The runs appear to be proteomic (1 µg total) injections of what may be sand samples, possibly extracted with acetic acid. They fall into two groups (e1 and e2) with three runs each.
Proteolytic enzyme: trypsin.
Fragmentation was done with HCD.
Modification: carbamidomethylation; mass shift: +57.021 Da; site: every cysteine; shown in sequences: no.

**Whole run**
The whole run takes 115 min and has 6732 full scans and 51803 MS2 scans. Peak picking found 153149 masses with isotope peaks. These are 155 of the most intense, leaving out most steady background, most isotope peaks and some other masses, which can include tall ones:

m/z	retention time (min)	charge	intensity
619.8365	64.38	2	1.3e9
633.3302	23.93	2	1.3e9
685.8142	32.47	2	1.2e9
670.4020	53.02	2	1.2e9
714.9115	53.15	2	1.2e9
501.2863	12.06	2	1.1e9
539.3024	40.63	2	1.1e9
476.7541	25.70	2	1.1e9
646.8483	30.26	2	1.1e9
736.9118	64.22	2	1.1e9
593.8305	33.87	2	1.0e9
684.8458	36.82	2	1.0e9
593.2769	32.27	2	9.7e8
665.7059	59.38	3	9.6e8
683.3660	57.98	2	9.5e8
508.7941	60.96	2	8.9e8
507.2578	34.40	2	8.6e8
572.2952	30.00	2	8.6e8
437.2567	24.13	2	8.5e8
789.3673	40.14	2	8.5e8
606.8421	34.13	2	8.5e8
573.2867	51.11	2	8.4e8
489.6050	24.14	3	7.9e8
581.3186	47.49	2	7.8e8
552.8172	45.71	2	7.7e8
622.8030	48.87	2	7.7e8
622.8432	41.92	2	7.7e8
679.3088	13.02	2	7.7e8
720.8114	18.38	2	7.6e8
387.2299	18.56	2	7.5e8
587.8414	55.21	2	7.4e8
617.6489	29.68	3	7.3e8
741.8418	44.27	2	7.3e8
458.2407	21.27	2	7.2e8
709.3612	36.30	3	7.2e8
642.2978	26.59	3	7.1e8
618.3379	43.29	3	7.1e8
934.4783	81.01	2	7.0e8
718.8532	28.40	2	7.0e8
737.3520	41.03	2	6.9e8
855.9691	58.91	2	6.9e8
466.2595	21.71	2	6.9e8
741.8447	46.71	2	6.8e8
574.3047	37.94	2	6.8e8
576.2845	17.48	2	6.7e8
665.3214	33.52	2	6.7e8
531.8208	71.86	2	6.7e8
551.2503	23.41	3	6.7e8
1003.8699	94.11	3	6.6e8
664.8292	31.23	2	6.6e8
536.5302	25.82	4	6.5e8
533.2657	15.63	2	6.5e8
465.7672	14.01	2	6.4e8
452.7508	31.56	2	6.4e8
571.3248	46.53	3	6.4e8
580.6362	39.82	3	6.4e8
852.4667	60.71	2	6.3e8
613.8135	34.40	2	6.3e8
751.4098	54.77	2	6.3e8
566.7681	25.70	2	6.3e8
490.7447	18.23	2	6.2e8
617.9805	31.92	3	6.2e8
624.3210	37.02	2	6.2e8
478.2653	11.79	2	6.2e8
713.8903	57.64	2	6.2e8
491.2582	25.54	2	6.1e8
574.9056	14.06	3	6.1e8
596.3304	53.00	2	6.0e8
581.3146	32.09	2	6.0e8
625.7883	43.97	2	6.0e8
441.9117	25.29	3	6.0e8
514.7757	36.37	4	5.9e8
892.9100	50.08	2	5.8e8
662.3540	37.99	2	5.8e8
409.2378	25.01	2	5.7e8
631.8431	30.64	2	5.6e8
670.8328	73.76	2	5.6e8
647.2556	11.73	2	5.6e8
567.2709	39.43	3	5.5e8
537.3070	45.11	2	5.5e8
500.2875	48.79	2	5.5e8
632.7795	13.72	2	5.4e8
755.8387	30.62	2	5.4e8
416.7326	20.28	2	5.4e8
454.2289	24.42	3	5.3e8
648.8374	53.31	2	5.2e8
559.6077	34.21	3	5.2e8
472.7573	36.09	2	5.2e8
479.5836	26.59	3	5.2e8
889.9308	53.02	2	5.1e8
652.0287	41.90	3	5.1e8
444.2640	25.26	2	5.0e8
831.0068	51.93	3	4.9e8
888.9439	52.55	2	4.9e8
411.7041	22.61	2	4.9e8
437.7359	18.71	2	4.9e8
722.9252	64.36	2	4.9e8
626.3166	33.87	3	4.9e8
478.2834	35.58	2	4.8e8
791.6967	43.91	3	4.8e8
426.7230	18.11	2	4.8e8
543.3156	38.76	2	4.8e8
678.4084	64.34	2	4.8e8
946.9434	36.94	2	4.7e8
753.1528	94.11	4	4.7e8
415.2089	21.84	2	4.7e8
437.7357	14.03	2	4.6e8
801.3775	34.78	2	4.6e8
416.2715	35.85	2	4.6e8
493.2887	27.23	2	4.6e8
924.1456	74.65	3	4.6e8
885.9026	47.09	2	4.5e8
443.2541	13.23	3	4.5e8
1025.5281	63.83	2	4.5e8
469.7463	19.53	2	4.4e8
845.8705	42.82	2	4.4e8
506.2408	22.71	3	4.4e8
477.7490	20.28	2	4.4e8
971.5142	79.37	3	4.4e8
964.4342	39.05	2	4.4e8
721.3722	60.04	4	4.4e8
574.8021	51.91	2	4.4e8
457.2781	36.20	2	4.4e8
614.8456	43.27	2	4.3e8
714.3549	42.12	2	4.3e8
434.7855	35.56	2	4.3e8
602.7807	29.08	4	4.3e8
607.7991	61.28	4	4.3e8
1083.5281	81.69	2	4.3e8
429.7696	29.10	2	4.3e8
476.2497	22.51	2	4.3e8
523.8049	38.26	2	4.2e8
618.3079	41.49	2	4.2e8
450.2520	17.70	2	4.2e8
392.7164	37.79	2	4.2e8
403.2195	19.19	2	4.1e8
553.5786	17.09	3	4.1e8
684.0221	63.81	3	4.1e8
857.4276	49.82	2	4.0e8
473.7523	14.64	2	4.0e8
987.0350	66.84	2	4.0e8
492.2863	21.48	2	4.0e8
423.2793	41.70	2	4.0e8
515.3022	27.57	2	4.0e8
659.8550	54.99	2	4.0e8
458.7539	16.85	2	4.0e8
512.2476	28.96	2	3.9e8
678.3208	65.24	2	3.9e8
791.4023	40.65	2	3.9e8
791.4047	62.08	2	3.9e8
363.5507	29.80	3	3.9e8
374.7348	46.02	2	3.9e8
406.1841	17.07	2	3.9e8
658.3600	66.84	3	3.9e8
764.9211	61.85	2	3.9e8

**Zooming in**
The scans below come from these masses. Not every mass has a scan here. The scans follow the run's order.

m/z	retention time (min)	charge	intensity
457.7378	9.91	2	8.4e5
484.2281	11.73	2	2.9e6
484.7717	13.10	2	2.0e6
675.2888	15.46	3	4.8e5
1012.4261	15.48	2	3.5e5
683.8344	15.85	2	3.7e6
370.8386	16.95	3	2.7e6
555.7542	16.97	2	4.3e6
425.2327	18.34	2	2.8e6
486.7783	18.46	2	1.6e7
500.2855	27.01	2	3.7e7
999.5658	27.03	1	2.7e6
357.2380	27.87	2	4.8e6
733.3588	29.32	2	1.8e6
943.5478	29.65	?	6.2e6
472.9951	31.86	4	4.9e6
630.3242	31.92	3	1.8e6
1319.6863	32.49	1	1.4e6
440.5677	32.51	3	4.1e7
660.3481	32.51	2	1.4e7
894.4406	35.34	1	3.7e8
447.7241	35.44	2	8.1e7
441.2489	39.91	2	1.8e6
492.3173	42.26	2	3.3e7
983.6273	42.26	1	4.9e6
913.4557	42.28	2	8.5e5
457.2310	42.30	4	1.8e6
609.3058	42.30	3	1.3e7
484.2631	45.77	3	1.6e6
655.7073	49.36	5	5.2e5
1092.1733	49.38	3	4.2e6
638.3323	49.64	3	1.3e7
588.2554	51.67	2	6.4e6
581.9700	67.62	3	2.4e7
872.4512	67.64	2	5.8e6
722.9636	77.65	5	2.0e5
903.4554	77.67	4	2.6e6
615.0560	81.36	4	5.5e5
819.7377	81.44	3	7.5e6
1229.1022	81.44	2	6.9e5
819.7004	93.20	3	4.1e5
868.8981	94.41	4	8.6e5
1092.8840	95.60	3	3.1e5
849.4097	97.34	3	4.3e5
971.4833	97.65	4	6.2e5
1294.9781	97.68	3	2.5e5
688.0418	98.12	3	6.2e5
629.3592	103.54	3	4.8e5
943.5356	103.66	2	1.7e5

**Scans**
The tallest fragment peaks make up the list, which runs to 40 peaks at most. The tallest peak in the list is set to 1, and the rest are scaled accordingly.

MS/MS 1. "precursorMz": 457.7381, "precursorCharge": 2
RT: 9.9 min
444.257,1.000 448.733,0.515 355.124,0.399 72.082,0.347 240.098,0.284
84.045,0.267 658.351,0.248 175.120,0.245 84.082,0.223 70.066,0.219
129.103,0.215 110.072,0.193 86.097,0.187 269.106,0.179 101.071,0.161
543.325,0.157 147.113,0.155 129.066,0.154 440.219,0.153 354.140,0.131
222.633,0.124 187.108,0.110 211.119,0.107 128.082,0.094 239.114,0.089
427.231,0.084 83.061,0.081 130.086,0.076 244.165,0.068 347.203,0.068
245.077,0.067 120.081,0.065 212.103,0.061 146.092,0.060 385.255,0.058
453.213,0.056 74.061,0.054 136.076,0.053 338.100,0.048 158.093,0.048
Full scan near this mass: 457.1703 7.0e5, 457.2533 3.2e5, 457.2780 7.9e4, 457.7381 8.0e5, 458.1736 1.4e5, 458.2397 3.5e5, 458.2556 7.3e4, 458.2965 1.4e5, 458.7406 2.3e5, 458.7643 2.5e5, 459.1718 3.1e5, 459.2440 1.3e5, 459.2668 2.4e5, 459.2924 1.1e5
Top hit: QQDVPTAR
Confidence: 0.99
Explained peaks:
70.066,P immonium
72.082,V immonium
74.061,T immonium
84.045,Q-NH3 immonium
101.071,a1
158.093,y1-NH3
175.120,y1
222.633,y4 2+
239.114,b2-H2O
240.098,b2-NH3
347.203,y3
354.140,b3-H2O
355.124,b3-NH3
427.231,y4-NH3
444.257,y4
448.733,precursor-H2O 2+
453.213,b4-H2O
543.325,y5
658.351,y6

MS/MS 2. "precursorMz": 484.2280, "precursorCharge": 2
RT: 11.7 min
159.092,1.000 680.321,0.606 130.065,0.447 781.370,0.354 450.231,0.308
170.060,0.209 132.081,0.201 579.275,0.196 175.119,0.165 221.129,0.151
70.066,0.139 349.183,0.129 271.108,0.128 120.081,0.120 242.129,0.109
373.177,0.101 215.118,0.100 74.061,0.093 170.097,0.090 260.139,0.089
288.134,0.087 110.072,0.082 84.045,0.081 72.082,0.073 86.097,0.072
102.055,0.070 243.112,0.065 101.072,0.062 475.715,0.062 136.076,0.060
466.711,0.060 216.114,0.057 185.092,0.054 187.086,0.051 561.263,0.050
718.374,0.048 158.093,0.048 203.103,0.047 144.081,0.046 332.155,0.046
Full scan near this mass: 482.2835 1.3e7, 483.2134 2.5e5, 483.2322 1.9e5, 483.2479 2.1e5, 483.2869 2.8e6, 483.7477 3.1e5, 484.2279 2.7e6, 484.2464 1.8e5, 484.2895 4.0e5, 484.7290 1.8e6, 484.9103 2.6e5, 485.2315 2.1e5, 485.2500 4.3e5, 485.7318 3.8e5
Top hit: WTTETSSR
Confidence: 0.99
Explained peaks:
74.061,T immonium
84.045,E-H2O immonium
102.055,E immonium
158.093,y1-NH3
159.092,W immonium
175.119,y1
185.092,int(TT-H2O)
203.103,int(TT)
260.139,a2
288.134,b2
332.155,y3-NH3
349.183,y3
450.231,y4
475.715,precursor-NH3 2+
561.263,y5-H2O
579.275,y5
680.321,y6
781.370,y7

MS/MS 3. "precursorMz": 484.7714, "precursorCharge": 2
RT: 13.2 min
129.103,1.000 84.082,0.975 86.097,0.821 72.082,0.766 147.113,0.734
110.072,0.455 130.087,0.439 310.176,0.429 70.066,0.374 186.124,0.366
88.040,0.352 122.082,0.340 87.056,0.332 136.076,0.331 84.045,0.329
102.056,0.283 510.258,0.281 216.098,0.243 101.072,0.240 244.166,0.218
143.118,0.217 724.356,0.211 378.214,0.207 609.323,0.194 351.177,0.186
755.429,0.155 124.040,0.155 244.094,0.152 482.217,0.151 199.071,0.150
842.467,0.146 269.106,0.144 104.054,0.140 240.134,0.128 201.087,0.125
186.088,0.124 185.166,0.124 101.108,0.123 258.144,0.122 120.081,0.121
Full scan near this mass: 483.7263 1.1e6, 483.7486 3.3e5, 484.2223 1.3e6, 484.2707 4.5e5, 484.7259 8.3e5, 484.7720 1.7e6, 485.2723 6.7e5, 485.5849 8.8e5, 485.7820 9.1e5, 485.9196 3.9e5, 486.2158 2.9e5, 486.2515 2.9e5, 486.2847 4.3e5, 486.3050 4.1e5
Top hit: NVHMIVQK
Confidence: 0.99
Explained peaks:
72.082,V immonium
84.045,Q-NH3 immonium
84.082,K-NH3 immonium
86.097,L/I immonium
87.056,a1
101.072,Q immonium
101.108,K immonium
104.054,M immonium
110.072,H immonium
129.103,y1-H2O
130.087,y1-NH3
147.113,y1
186.124,a2
244.166,y4 2+
258.144,y2-NH3
269.106,int(HM)
351.177,b3
378.214,y6 2+
482.217,b4
755.429,y6

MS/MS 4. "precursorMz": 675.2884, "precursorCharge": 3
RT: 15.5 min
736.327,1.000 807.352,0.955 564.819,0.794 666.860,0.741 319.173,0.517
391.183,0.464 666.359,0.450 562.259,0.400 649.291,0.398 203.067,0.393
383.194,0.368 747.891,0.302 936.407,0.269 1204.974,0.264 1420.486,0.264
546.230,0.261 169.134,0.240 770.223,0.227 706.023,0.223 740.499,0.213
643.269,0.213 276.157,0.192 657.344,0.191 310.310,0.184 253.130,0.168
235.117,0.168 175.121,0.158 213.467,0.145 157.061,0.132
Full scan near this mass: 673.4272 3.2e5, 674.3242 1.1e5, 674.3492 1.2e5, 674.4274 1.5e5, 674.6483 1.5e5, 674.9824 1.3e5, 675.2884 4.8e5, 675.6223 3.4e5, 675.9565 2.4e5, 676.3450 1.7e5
Top hit: SDSPGLDSQNSEASSQDSGR
Confidence: 0.90
Explained peaks:
175.121,y1
203.067,b2
319.173,y3
383.194,int(PGLD)
562.259,y5
649.291,y6
736.327,y7
807.352,y8
936.407,y9

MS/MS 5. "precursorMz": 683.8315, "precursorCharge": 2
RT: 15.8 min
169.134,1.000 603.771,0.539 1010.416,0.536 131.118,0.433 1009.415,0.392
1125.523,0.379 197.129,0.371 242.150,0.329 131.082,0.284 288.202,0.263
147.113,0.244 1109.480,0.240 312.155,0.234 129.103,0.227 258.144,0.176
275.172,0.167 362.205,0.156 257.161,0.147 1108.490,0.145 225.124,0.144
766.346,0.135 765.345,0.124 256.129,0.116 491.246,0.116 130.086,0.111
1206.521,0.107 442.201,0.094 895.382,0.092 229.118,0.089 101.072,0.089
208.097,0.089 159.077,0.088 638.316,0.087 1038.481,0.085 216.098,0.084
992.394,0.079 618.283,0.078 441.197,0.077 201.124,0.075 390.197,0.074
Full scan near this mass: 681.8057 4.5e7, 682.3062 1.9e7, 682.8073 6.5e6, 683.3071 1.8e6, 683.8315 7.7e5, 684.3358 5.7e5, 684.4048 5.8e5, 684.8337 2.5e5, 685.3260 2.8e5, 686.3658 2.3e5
Top hit: LQSGTNQFESQK
Confidence: 0.90
Explained peaks:
101.072,Q immonium
129.103,y1-H2O
130.086,y1-NH3
147.113,y1
225.124,b2-NH3
242.150,b2
257.161,y2-H2O
258.144,y2-NH3
275.172,y2
312.155,b3-NH3
362.205,y3
491.246,y4
618.283,y11-H2O 2+
638.316,y5
1038.481,y9
1108.490,y10-NH3
1125.523,y10

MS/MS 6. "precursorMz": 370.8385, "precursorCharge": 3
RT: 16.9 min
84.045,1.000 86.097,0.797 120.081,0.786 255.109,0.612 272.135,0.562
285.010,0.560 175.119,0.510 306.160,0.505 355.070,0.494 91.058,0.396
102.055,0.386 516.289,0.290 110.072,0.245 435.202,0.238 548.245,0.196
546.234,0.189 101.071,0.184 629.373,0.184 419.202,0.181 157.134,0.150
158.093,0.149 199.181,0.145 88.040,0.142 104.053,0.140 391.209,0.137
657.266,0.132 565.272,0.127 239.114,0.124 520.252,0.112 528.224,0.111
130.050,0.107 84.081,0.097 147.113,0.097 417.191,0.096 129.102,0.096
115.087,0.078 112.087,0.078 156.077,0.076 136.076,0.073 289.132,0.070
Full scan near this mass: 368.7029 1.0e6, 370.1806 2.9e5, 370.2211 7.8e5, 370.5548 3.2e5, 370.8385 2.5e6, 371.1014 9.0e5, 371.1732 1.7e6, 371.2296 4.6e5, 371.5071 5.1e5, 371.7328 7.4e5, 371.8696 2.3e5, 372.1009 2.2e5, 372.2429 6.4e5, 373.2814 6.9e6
Top hit: DRFEQEMR
Confidence: 0.99
Explained peaks:
84.045,E-H2O immonium
88.040,a1
101.071,Q immonium
102.055,E immonium
104.053,M immonium
112.087,R-NH3 immonium
120.081,F immonium
158.093,y1-NH3
175.119,y1
255.109,b2-NH3
272.135,b2
289.132,y2-NH3
306.160,y2
391.209,a3
417.191,y3-H2O
419.202,b3
435.202,y3
520.252,a4
546.234,y4-NH3
548.245,b4

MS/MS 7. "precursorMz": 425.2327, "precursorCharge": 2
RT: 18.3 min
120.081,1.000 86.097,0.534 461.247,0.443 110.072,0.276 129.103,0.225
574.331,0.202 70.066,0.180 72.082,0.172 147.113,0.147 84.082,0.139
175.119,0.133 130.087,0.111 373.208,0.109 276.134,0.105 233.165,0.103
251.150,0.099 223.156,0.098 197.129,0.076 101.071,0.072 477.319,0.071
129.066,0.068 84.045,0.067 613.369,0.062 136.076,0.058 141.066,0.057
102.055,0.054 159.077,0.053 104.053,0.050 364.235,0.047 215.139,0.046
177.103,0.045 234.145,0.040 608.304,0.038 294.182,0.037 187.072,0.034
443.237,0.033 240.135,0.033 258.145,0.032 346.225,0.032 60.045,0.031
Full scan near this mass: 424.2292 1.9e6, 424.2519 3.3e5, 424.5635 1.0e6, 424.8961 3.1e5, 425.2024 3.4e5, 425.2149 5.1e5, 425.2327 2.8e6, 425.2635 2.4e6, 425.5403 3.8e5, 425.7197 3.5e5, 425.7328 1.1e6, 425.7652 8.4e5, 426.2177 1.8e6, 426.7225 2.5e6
Top hit: AGFIGTQR
Confidence: 0.99
Explained peaks:
84.045,Q-NH3 immonium
86.097,L/I immonium
101.071,a2
120.081,F immonium
129.066,b2
141.066,int(GT-H2O)
159.077,int(GT)
175.119,y1
276.134,b3
443.237,y4-H2O
461.247,y4
574.331,y5

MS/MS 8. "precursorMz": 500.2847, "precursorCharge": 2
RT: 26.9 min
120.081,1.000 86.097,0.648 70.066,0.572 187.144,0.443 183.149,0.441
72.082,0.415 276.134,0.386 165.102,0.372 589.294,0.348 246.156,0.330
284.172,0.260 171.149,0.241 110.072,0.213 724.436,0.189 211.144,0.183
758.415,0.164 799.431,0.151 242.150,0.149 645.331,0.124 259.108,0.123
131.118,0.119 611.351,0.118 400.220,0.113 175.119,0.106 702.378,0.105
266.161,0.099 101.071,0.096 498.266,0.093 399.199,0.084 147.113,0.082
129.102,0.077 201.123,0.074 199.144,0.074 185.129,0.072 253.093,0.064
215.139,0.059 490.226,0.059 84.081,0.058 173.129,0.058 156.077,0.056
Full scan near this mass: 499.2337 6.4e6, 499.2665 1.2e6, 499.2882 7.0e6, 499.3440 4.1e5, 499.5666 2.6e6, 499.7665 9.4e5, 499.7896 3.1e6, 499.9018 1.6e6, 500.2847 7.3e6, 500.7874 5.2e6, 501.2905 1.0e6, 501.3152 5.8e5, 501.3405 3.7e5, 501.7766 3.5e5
Top hit: FQIIVDHK
Confidence: 0.99
Explained peaks:
72.082,V immonium
84.081,K-NH3 immonium
86.097,L/I immonium
101.071,Q immonium
110.072,H immonium
120.081,F immonium
129.102,y1-H2O
147.113,y1
242.150,int(QI)
253.093,int(DH)
259.108,b2-NH3
266.161,y2-H2O
276.134,b2
284.172,y2
399.199,y3
498.266,y4
611.351,y5
724.436,y6

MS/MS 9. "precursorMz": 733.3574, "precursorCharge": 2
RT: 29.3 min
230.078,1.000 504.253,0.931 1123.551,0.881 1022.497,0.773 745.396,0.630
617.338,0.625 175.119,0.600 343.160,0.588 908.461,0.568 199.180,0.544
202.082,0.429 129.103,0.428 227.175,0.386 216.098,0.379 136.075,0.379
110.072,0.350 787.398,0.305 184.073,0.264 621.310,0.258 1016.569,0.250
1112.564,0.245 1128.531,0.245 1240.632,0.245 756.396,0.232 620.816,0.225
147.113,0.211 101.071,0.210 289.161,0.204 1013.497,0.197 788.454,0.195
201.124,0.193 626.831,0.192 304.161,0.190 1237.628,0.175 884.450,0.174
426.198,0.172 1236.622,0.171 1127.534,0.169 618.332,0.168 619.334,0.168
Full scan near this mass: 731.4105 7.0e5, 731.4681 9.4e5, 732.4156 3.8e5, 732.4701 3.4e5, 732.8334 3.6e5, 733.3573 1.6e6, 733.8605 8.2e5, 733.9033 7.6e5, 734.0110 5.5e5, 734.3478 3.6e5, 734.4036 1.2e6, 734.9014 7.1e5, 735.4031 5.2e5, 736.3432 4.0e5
Top hit: NDLTNYQISQNR
Confidence: 0.99
Explained peaks:
101.071,Q immonium
136.075,Y immonium
175.119,y1
201.124,int(IS)
202.082,a2
216.098,int(TN)
230.078,b2
289.161,y2
343.160,b3
426.198,b4-H2O
504.253,y4
617.338,y5
745.396,y6
908.461,y7
1022.497,y8
1123.551,y9
1236.622,y10
1237.628,y10 iso1

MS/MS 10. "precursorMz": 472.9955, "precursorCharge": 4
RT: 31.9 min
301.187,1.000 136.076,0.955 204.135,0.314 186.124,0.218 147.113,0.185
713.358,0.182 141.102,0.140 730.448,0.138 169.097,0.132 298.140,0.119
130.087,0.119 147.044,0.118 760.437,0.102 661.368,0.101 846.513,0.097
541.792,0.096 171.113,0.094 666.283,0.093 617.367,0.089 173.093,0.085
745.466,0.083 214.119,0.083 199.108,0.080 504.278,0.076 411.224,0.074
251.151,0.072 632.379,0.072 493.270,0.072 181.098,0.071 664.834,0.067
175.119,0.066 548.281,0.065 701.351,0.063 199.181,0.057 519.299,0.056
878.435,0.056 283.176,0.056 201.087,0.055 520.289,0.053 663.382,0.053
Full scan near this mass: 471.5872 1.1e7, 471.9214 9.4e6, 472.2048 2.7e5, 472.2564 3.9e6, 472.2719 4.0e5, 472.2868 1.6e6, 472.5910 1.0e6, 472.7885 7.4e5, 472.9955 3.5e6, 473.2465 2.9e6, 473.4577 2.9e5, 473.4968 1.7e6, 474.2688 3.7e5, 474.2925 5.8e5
Top hit: YPAELHLVHQGVEDPGK
Confidence: 0.90
Explained peaks:
130.087,y1-NH3
136.076,Y immonium
141.102,int(PA-CO)
147.113,y1
169.097,int(PA)
173.093,int(AE-CO)
186.124,y2-H2O
201.087,int(AE)
204.135,y2
251.151,int(LH)
283.176,y3-H2O
298.140,int(PAE)
301.187,y3
411.224,int(PAEL)
548.281,int(PAELH)
661.368,int(PAELHL)
701.351,y7

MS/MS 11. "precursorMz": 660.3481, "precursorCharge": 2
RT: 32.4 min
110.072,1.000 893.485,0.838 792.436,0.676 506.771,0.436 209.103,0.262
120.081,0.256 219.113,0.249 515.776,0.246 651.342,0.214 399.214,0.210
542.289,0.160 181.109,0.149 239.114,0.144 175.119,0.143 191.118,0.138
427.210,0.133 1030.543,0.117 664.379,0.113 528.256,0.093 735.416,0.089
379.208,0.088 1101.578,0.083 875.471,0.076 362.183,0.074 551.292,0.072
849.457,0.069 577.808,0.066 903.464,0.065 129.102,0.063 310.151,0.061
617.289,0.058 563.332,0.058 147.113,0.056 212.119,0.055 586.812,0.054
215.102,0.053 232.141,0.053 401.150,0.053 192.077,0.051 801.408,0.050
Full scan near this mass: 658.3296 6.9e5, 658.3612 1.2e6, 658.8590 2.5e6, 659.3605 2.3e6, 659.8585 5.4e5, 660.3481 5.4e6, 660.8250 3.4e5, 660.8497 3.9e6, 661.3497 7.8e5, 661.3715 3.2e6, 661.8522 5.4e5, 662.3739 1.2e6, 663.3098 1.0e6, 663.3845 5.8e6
Top hit: FAAHTGATAIFGR
Confidence: 0.99
Explained peaks:
110.072,H immonium
120.081,F immonium
175.119,y1
181.109,int(AH-CO)
191.118,a2
209.103,int(AH)
219.113,b2
232.141,y2
239.114,int(HT)
310.151,int(AHT)
362.183,y3-NH3
379.208,y3
399.214,a4
427.210,b4
506.771,y10-H2O 2+
515.776,y10 2+
528.256,b5
542.289,y11-H2O 2+
551.292,y11 2+
563.332,y5
577.808,y12-H2O 2+
586.812,y12 2+
651.342,precursor-H2O 2+
664.379,y6
735.416,y7
792.436,y8
875.471,y9-H2O
893.485,y9
1030.543,y10
1101.578,y11

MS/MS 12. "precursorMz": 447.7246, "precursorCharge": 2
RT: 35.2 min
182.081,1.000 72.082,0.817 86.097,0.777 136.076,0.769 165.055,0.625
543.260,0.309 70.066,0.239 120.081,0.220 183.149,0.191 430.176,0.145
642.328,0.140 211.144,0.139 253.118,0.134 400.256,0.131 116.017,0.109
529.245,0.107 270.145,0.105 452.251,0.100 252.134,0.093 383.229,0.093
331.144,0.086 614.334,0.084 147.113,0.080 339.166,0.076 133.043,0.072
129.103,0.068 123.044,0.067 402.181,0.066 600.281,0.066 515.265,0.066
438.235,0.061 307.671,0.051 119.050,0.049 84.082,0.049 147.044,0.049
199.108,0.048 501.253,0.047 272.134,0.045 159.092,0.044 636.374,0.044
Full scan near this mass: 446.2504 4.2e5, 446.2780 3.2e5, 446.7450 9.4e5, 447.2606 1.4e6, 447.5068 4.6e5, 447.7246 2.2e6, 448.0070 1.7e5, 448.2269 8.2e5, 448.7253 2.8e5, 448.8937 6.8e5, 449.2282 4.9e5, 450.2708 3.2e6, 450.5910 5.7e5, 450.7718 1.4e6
Top hit: IPTACVAY
Confidence: 0.99
Explained peaks:
70.066,P immonium
72.082,V immonium
86.097,L/I immonium
133.043,C(cam) immonium
136.076,Y immonium
182.081,y1
183.149,a2
199.108,int(PT)
211.144,b2
252.134,int(PTA-H2O)
253.118,y2
270.145,int(PTA)
331.144,int(ACV)
383.229,b4
402.181,int(ACVA)
430.176,int(PTAC)
515.265,a5
529.245,int(PTACV)
543.260,b5
600.281,int(PTACVA)
614.334,a6
642.328,b6

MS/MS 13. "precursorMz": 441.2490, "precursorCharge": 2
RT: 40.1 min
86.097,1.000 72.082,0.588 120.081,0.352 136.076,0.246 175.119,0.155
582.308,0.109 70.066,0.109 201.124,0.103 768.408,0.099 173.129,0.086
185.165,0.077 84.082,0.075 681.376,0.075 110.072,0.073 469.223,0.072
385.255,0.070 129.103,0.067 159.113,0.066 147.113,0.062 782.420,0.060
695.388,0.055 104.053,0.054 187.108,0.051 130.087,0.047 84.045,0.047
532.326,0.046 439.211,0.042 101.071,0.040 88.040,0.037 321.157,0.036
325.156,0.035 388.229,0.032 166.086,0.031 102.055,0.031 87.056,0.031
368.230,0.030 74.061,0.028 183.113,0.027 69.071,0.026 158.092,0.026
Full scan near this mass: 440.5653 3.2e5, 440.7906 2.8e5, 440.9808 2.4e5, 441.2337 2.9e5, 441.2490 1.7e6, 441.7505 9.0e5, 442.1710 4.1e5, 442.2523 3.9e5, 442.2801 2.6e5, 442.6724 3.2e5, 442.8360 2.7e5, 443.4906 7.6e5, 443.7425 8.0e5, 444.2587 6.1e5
Top hit: LSVLMYR
Confidence: 0.95
Explained peaks:
72.082,V immonium
86.097,L/I immonium
104.053,M immonium
136.076,Y immonium
158.092,y1-NH3
173.129,a2
175.119,y1
183.113,b2-H2O
201.124,b2
321.157,y2-NH3
469.223,y3
582.308,y4
681.376,y5
768.408,y6
Further peaks fit a co-eluting peptide: VSYFPIR/2 at m/z 441.25, with b2 187.108, y3 385.255, y4 532.326, y5 695.388, y6 782.420

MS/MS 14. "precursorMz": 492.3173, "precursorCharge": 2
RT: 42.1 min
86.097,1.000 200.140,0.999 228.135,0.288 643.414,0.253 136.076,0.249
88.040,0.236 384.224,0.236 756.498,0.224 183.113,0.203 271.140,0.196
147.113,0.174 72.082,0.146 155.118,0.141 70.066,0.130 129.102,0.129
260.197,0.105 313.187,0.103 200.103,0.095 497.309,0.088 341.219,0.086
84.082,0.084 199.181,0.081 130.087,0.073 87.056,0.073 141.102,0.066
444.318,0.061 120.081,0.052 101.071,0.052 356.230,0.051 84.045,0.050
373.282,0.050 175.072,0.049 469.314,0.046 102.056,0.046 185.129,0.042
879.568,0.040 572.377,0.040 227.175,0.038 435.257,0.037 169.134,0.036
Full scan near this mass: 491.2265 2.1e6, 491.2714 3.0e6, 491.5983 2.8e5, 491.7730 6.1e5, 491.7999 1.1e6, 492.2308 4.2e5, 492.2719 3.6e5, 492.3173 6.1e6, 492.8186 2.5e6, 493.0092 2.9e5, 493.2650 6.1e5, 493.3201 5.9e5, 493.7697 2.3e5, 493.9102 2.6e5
Top hit: NLIAQAIIK
Confidence: 0.99
Explained peaks:
84.045,Q-NH3 immonium
84.082,K-NH3 immonium
86.097,L/I immonium
87.056,a1
101.071,Q immonium
129.102,y1-H2O
130.087,y1-NH3
147.113,y1
185.129,int(IA)
199.181,int(LI-CO)
200.103,int(AQ)
200.140,a2
227.175,int(LI)
228.135,b2
260.197,y2
271.140,int(AQA)
313.187,int(IAQ)
341.219,b3
373.282,y3
384.224,int(IAQA)
444.318,y4
572.377,y5
643.414,y6
756.498,y7

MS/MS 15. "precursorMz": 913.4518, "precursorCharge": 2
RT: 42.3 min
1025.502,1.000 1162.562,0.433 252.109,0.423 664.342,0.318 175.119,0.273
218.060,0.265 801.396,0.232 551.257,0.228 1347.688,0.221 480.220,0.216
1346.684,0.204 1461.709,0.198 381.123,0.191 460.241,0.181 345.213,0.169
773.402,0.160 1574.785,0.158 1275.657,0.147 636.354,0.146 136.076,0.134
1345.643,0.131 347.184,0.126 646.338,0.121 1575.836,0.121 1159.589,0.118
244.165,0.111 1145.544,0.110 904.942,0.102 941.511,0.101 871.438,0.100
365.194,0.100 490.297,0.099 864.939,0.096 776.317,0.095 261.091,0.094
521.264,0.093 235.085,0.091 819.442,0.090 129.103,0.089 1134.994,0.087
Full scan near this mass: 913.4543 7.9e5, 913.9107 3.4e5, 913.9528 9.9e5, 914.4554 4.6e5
Top hit: HNIDAIHPGYGFLSER
Confidence: 0.99
Explained peaks:
136.076,Y immonium
175.119,y1
235.085,b2-NH3
252.109,b2
347.184,b3-H2O
365.194,b3
480.220,b4
551.257,b5
646.338,b6-H2O
664.342,b6
773.402,a7
801.396,b7
871.438,y7
904.942,precursor-NH3 2+
1025.502,y9
1145.544,y10-NH3
1162.562,y10
1275.657,y11
1346.684,y12
1347.688,y12 iso1
1461.709,y13
1574.785,y14

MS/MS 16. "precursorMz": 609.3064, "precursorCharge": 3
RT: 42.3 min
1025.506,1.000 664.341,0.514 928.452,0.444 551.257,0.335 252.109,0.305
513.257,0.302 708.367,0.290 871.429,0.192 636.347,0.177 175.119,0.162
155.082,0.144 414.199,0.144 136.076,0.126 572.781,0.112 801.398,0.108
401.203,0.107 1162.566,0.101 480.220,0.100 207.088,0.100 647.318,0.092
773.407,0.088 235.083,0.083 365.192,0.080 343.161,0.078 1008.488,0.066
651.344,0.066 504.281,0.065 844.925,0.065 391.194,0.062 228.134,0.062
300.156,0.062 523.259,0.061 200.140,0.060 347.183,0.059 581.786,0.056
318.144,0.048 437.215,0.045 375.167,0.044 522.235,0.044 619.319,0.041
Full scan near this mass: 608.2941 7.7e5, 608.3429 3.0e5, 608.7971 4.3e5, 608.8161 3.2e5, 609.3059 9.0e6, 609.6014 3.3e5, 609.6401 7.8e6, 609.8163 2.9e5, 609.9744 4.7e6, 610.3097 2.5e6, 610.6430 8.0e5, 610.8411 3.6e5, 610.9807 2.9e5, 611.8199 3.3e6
Same neutral mass as scan 15, in a different charge state and at about the same time. Shared peaks include scan 15's b4, b5, b6, b7, y1, y7, y9 and y10.
Top hit: HNIDAIHPGYGFLSER
Confidence: 0.99
Explained peaks:
136.076,Y immonium
155.082,int(PG)
175.119,y1
200.140,int(NI-CO)
228.134,int(NI)
235.083,b2-NH3
252.109,b2
300.156,int(IDA)
318.144,int(PGY)
343.161,int(NID)
347.183,b3-H2O
365.192,b3
375.167,int(PGYG)
391.194,y3
401.203,b7 2+
414.199,int(NIDA)
437.215,int(DAIH)
480.220,b4
504.281,y4
513.257,y9 2+
522.235,int(PGYGF)
523.259,a5
551.257,b5
572.781,y10-H2O 2+
581.786,y10 2+
636.347,a6
647.318,b6-NH3
651.344,y5
664.341,b6
708.367,y6
773.407,a7
801.398,b7
844.925,y15 2+
871.429,y7
928.452,y8
1008.488,y9-NH3
1025.506,y9
1162.566,y10

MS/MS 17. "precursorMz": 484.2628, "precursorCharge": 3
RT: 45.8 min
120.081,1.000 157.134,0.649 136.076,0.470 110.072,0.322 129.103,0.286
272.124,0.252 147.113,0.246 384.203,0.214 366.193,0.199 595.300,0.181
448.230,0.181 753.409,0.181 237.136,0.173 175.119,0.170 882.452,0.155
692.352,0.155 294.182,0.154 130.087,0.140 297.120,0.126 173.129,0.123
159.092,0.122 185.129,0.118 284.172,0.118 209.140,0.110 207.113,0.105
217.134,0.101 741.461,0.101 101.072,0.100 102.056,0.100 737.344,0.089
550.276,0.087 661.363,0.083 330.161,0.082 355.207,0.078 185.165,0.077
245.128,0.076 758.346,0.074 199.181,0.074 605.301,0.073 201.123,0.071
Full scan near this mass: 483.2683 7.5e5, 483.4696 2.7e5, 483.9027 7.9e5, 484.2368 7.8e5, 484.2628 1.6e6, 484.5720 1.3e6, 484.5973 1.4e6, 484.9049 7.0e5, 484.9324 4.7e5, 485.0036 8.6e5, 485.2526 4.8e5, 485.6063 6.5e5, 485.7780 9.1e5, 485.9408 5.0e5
Top hit: AIGDVIEGPMLAHK
Confidence: 0.90
Explained peaks:
102.056,E immonium
110.072,H immonium
129.103,y1-H2O
130.087,y1-NH3
147.113,y1
157.134,a2
185.129,b2
272.124,int(GDV)
284.172,y2
355.207,y3
753.409,y7
882.452,y8

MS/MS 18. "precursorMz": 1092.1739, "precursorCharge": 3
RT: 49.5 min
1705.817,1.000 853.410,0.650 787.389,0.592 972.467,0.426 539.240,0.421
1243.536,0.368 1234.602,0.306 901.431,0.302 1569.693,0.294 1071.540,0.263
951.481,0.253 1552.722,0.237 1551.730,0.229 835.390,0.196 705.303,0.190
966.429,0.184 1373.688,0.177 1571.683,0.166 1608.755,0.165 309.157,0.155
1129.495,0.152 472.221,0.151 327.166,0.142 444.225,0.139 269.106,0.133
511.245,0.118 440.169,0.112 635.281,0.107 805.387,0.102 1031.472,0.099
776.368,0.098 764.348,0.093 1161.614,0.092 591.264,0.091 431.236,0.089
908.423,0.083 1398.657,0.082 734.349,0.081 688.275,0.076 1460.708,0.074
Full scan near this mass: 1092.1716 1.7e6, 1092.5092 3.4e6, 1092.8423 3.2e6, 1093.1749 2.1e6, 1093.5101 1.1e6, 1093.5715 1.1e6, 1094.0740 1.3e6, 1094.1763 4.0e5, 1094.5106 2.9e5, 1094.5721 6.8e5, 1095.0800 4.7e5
Top hit: MHGNVPGAAMYNPTQPGPGYYVANPMQQQR
Confidence: 0.99
Explained peaks:
269.106,b2
309.157,int(PGPG)
327.166,int(PTQ)
431.236,y3
440.169,b4
472.221,int(PGPGY)
511.245,a5
539.240,b5
591.264,int(PGAAMY)
635.281,int(PGPGYY)
764.348,b8
776.368,y13 2+
787.389,y6
835.390,b9
853.410,y15 2+
901.431,y7
966.429,b10
972.467,y8
1071.540,y9
1129.495,b11
1234.602,y10
1243.536,b12
1551.730,y13
1552.722,y13 iso1
1569.693,b15
1608.755,y14
1705.817,y15

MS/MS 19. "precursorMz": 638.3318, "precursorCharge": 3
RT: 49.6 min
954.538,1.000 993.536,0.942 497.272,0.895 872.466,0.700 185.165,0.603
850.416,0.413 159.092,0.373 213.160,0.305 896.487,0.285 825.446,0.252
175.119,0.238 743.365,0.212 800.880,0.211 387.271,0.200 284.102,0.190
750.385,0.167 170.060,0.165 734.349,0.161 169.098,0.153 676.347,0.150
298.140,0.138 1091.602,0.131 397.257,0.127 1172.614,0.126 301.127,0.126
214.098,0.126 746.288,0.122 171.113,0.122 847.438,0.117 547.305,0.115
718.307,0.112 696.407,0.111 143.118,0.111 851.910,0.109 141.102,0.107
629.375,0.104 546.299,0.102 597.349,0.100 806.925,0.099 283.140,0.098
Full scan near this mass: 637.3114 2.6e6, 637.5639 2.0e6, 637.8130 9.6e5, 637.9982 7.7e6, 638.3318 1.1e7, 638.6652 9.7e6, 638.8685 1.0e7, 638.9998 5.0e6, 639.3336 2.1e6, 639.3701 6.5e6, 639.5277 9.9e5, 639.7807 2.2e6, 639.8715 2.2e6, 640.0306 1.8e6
Top hit: WNLGNGVDGKPVELVCR
Confidence: 0.90
Explained peaks:
159.092,W immonium
175.119,y1
284.102,b2-NH3
301.127,b2
547.305,y4
676.347,y5
750.385,y14 2+
806.925,y15 2+
872.466,y7
1172.614,y10
Further peaks fit a co-eluting peptide: GLIPAEVAEHLK/2 at m/z 638.87, with b2 171.113, y3 397.257, y6 696.407, y7 825.446, y8 896.487, y9 993.536

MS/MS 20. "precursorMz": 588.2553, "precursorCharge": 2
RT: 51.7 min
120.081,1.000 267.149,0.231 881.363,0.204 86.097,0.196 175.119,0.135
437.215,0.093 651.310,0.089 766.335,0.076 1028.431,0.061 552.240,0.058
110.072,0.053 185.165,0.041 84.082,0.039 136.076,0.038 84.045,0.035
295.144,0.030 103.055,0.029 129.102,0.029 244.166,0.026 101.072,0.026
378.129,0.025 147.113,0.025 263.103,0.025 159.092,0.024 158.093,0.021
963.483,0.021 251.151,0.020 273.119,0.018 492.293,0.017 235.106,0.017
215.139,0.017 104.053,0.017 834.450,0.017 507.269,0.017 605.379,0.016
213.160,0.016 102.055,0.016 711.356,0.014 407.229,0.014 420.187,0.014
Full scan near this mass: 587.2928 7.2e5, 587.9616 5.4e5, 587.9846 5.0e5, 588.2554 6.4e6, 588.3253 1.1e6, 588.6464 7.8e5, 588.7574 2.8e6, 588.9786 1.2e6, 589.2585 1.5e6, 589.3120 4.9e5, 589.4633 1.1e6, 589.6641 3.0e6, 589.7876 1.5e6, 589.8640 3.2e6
Top hit: FFDDVDFDR
Confidence: 0.99
Explained peaks:
120.081,F immonium
158.093,y1-NH3
175.119,y1
235.106,int(FD-CO)
263.103,int(FD)
267.149,a2
273.119,y2-NH3
295.144,b2
378.129,int(FDD)
420.187,y3-NH3
437.215,y3
552.240,y4
651.310,y5
766.335,y6
881.363,y7
1028.431,y8

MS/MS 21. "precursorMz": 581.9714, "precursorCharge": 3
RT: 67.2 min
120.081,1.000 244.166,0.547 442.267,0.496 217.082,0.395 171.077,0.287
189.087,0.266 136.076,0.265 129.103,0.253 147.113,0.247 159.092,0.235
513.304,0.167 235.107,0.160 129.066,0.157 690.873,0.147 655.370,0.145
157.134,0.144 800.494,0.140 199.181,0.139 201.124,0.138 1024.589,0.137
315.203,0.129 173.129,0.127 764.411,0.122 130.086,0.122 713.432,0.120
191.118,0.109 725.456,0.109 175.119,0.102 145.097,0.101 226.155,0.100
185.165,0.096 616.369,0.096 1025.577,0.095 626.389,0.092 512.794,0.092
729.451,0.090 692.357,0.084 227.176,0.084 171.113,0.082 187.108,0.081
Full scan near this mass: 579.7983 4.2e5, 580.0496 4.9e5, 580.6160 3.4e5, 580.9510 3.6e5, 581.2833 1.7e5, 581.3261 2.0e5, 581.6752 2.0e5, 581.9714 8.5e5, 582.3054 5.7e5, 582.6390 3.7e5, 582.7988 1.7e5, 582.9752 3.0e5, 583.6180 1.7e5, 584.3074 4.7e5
Top hit: TDFADGISHALTSIAPK
Confidence: 0.99
Explained peaks:
120.081,F immonium
129.103,y1-H2O
130.086,y1-NH3
147.113,y1
171.113,int(GI)
173.129,int(IS-CO)
189.087,a2
201.124,int(IS)
217.082,b2
226.155,y2-H2O
244.166,y2
315.203,y3
512.794,y10 2+
616.369,y6
655.370,y13 2+
690.873,y14 2+
729.451,y7
764.411,y15 2+
800.494,y8
1024.589,y10

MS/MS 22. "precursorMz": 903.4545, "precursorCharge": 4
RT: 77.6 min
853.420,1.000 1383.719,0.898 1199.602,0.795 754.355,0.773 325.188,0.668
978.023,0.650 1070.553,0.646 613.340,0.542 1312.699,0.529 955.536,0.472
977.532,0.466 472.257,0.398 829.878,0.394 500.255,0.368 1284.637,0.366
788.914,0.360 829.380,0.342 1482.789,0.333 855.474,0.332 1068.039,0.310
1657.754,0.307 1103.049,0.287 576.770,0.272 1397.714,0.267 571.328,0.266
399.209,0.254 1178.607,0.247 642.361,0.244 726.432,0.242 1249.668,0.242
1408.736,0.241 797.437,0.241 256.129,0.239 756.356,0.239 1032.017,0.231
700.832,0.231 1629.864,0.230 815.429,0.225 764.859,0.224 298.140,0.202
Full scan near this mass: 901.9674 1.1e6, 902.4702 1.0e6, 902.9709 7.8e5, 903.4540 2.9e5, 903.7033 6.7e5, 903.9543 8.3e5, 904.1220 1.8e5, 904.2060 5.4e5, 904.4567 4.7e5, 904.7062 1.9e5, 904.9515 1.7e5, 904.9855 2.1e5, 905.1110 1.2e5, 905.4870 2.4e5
Top hit: PAETAFHVPSDFTQEPVQFVALEDTGAILTHSR
Confidence: 0.99
Explained peaks:
298.140,b3
325.188,int(PVQ)
399.209,y3
472.257,int(PVQF)
500.255,y4
571.328,int(PVQFV)
576.770,b11 2+
613.340,y5
642.361,int(PVQFVA)
700.832,b13 2+
726.432,y6
754.355,b7
756.356,b14-NH3 2+
764.859,b14 2+
815.429,y15 2+
829.380,b15 2+
829.878,b15 2+ iso1
853.420,b8
955.536,y9
977.532,y18 2+
1070.553,y10
1199.602,y11
1312.699,y12
1383.719,y13
1482.789,y14
1629.864,y15
1657.754,b15

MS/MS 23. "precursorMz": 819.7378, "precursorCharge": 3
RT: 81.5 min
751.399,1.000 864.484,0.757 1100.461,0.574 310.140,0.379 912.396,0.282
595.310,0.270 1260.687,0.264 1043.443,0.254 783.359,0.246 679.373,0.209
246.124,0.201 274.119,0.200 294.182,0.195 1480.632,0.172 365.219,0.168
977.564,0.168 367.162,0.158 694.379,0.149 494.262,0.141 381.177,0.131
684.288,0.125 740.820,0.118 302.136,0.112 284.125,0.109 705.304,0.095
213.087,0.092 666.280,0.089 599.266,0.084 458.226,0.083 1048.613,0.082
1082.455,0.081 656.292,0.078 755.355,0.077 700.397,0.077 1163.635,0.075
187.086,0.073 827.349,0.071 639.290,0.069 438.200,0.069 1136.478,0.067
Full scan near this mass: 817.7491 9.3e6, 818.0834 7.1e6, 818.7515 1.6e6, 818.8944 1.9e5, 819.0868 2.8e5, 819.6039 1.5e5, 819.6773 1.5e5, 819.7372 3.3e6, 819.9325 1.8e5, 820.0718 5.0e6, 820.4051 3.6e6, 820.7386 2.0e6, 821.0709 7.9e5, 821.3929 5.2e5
Top hit: SWWSHVEMGPPDAILGVTEAFK
Confidence: 0.99
Explained peaks:
213.087,int(PD)
246.124,a2
274.119,b2
284.125,int(PDA)
294.182,y2
302.136,int(TEA)
310.140,int(PPD)
365.219,y3
367.162,int(GPPD)
381.177,int(PPDA)
494.262,y4
595.310,y5
599.266,b10 2+
656.292,a5
666.280,b5-H2O
679.373,y13 2+
684.288,b5
694.379,y6
705.304,b12 2+
740.820,b13 2+
751.399,y7
783.359,b6
864.484,y8
912.396,b7
977.564,y9
1043.443,b8
1048.613,y10
1082.455,b9-H2O
1100.461,b9
1163.635,y11
1260.687,y12
1480.632,b13

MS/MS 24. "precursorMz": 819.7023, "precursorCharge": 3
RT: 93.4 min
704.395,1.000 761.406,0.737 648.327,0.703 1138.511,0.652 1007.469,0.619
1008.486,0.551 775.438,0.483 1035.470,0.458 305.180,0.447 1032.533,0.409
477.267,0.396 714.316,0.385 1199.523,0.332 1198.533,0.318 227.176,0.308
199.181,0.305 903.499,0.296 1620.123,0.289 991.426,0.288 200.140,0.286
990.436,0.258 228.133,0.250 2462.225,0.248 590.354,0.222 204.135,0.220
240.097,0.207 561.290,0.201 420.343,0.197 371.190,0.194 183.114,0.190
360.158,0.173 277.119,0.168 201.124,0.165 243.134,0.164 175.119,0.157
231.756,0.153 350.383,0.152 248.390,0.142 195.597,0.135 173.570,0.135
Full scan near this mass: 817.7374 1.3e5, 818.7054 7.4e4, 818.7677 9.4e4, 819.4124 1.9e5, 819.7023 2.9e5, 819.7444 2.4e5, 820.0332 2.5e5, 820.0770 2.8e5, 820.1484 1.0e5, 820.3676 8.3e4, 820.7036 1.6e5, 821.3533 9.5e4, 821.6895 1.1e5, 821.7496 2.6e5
Top hit: NLDNGEAFEESLMDMLSEDGLK
Confidence: 0.90
Explained peaks:
200.140,a2
228.133,b2
360.158,int(LMD)
561.290,y5
648.327,y6
714.316,b7
761.406,y7
990.436,b9
1007.469,y9
1138.511,y10

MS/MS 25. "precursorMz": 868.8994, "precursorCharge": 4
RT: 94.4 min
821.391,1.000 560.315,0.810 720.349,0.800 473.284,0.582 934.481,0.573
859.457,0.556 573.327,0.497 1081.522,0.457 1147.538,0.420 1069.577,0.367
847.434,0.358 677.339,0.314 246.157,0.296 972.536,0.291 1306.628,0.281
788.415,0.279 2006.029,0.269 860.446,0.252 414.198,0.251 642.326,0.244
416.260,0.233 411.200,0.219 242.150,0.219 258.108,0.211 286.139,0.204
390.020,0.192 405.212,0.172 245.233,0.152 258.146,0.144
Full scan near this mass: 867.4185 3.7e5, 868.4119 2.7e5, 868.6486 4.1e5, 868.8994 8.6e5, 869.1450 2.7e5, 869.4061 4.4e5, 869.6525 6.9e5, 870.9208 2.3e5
Top hit: unassigned

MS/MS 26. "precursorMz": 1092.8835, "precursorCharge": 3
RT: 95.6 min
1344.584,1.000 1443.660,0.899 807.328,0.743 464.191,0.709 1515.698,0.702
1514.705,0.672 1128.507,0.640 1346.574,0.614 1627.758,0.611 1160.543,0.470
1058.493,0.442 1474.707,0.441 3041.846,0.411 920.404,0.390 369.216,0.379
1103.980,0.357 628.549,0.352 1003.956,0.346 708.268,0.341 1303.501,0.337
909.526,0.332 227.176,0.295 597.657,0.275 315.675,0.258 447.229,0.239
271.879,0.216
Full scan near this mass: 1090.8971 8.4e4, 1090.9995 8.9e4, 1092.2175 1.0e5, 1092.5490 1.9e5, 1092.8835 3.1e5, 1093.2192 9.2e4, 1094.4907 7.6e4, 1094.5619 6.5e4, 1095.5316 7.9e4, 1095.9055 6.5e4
Top hit: LLTTALDNITTLDDFLAVSEAHIVEDCER with an M+2 precursor
Confidence: 0.85
Next best: anything else (confidence 0.15)
Explained peaks:
227.176,b2
464.191,y3
708.268,y5
807.328,y6
920.404,y7
1128.507,y9
1160.543,y20 2+
1344.584,y11
1443.660,y12
1514.705,y13
1515.698,y27-H2O 2+
1627.758,y14

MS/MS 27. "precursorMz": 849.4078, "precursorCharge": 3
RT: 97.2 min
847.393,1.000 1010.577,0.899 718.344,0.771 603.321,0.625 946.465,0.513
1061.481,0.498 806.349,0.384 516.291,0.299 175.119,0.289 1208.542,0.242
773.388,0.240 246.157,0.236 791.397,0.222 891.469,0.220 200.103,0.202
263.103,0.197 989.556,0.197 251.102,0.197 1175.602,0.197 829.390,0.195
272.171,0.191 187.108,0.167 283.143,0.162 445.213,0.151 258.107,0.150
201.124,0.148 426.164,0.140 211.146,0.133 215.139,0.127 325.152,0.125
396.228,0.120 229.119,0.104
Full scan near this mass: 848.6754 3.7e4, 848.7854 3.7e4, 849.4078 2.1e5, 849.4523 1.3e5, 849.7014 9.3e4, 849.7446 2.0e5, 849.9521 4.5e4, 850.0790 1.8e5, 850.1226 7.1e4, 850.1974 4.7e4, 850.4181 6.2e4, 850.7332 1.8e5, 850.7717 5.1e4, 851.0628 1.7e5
Top hit: IGSASLFDVVADYFDVEDSGNVAR
Confidence: 0.90
Explained peaks:
175.119,y1
201.124,int(SL)
229.119,int(VE)
246.157,y2
263.103,int(FD)
426.164,int(DYF)
516.291,y5
603.321,y6
718.344,y7
773.388,b8-H2O
791.397,b8
829.390,y8-H2O
847.393,y8
946.465,y9
1061.481,y10
1175.602,b12
1208.542,y11

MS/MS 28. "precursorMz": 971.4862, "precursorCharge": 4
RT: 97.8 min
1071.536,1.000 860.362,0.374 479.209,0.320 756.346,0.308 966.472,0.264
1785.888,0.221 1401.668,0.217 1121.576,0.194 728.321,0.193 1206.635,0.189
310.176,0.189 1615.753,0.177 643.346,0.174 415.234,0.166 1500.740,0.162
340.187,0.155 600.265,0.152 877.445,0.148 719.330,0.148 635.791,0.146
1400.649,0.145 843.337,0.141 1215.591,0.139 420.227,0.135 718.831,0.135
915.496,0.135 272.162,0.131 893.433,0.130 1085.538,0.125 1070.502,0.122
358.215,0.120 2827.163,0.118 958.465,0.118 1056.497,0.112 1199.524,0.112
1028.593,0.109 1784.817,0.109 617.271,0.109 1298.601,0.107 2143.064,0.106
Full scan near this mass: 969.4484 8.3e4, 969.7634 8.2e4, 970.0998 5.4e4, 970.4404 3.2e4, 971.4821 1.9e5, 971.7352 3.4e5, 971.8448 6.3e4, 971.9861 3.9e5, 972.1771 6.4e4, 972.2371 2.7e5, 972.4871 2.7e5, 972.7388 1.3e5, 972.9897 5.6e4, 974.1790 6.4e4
Top hit: VATCANQDPLEATTGLVPLFGIDVWEHAYYLQYK
Confidence: 0.90
Explained peaks:
272.162,b3
310.176,y2
340.187,int(PLE)
358.215,int(PLF)
415.234,int(PLFG)
420.227,y3-H2O
617.271,b6
643.346,int(PLFGID)
843.337,b8-NH3
860.362,b8
877.445,y6
966.472,y15 2+
1070.502,b10
1071.536,y17 2+
1085.538,y8
1199.524,b11
1400.649,y10

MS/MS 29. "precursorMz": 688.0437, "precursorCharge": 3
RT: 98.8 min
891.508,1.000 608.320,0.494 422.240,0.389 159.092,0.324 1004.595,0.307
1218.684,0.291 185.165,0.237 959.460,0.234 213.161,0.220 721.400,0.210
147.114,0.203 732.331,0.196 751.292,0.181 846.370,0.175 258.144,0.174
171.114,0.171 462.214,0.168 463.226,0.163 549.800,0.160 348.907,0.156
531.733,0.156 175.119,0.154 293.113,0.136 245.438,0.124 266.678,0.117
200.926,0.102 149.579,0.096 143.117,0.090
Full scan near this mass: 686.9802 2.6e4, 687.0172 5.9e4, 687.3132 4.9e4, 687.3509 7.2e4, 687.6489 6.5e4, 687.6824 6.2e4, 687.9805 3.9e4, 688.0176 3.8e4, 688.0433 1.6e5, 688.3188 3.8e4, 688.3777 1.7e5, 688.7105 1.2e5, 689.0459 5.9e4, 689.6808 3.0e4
Top hit: VLESDMGIGGVLGLLWFQK
Confidence: 0.99
Explained peaks:
143.117,int(GI-CO)
147.114,y1
159.092,W immonium
171.114,int(GI)
185.165,a2
213.161,b2
258.144,y2-NH3
422.240,y3
462.214,int(WFQ)
608.320,y4
721.400,y5
732.331,b7
891.508,y7
959.460,b10
1004.595,y8

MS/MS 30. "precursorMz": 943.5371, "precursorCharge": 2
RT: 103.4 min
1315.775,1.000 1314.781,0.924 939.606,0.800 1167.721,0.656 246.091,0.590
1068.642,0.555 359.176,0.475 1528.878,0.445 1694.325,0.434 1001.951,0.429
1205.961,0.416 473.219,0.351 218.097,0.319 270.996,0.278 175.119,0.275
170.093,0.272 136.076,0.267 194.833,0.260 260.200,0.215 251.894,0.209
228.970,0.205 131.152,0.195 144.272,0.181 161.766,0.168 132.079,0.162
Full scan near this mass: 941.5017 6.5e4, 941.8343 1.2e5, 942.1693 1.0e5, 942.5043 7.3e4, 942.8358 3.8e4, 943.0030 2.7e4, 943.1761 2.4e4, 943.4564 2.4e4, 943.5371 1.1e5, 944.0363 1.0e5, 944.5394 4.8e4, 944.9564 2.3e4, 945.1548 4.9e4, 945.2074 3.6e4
Top hit: NMINVFVEPIVQLITR
Confidence: 0.99
Explained peaks:
175.119,y1
218.097,a2
246.091,b2
359.176,b3
473.219,b4
939.606,y8
1068.642,y9
1167.721,y10
1314.781,y11
1315.775,y11 iso1

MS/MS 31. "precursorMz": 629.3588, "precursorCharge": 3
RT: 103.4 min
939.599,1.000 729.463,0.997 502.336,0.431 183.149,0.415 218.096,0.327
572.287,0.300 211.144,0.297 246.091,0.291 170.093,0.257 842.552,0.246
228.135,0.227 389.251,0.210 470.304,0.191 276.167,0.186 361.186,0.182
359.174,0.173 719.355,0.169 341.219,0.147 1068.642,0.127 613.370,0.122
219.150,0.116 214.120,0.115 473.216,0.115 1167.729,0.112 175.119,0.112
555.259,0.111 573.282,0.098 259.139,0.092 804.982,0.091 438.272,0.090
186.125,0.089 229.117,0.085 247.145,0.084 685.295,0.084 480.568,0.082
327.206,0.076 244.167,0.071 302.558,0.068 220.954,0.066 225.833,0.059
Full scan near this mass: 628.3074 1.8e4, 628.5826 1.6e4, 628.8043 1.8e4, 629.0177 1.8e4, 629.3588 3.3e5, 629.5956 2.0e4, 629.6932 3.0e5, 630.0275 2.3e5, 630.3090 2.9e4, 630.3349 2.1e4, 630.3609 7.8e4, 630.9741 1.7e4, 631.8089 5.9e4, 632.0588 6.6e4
The same neutral mass as scan 30, in a different charge state and at about the same time. Recurring here: that scan's b2, b3, b4, y1, y8 and y9.
Top hit: NMINVFVEPIVQLITR
Confidence: 0.99
Explained peaks:
175.119,y1
183.149,int(PI-CO)
186.125,y3-H2O 2+
211.144,int(PI)
214.120,int(NV)
218.096,a2
219.150,int(VF-CO)
228.135,int(IN)
229.117,int(VE)
246.091,b2
247.145,int(VF)
259.139,y2-NH3
276.167,y2
327.206,int(INV)
341.219,int(IVQ)
359.174,b3
361.186,int(NVF)
389.251,y3
438.272,int(PIVQ)
470.304,y8 2+
473.216,b4
502.336,y4
555.259,b5-NH3
572.287,b5
613.370,y5-NH3
719.355,b6
729.463,y6
842.552,y7
939.599,y8
1068.642,y9

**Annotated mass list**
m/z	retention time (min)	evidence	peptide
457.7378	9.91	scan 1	QQDVPTAR
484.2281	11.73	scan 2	WTTETSSR
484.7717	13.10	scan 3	NVHMIVQK
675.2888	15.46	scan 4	SDSPGLDSQNSEASSQDSGR
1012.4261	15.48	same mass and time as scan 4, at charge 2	SDSPGLDSQNSEASSQDSGR
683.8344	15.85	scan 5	LQSGTNQFESQK
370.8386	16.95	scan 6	DRFEQEMR
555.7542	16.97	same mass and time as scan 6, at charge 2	DRFEQEMR
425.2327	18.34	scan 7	AGFIGTQR
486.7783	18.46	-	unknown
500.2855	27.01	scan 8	FQIIVDHK
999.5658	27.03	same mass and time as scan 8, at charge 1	FQIIVDHK
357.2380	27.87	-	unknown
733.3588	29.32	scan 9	NDLTNYQISQNR
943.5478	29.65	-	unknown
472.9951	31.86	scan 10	YPAELHLVHQGVEDPGK
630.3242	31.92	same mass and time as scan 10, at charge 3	YPAELHLVHQGVEDPGK
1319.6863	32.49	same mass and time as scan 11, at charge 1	FAAHTGATAIFGR
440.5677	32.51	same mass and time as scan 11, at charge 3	FAAHTGATAIFGR
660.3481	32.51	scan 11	FAAHTGATAIFGR
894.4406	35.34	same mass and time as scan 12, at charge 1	IPTACVAY
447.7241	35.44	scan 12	IPTACVAY
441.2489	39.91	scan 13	LSVLMYR
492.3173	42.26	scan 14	NLIAQAIIK
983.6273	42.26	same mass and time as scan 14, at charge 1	NLIAQAIIK
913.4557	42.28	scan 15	HNIDAIHPGYGFLSER
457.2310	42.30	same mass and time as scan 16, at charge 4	HNIDAIHPGYGFLSER
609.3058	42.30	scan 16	HNIDAIHPGYGFLSER
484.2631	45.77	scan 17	AIGDVIEGPMLAHK
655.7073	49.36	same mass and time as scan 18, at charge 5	MHGNVPGAAMYNPTQPGPGYYVANPMQQQR
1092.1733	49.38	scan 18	MHGNVPGAAMYNPTQPGPGYYVANPMQQQR
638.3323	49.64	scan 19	WNLGNGVDGKPVELVCR
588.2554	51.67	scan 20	FFDDVDFDR
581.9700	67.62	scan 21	TDFADGISHALTSIAPK
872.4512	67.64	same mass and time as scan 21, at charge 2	TDFADGISHALTSIAPK
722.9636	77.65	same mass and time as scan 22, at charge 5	PAETAFHVPSDFTQEPVQFVALEDTGAILTHSR
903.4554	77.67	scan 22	PAETAFHVPSDFTQEPVQFVALEDTGAILTHSR
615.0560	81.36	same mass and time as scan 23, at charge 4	SWWSHVEMGPPDAILGVTEAFK
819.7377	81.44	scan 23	SWWSHVEMGPPDAILGVTEAFK
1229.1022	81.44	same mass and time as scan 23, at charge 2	SWWSHVEMGPPDAILGVTEAFK
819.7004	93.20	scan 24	NLDNGEAFEESLMDMLSEDGLK
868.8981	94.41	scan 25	unknown
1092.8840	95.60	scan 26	LLTTALDNITTLDDFLAVSEAHIVEDCER with an M+2 precursor
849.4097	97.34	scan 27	IGSASLFDVVADYFDVEDSGNVAR
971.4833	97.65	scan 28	VATCANQDPLEATTGLVPLFGIDVWEHAYYLQYK
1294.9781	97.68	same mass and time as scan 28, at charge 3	VATCANQDPLEATTGLVPLFGIDVWEHAYYLQYK
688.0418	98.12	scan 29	VLESDMGIGGVLGLLWFQK
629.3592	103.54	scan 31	NMINVFVEPIVQLITR
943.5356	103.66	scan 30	NMINVFVEPIVQLITR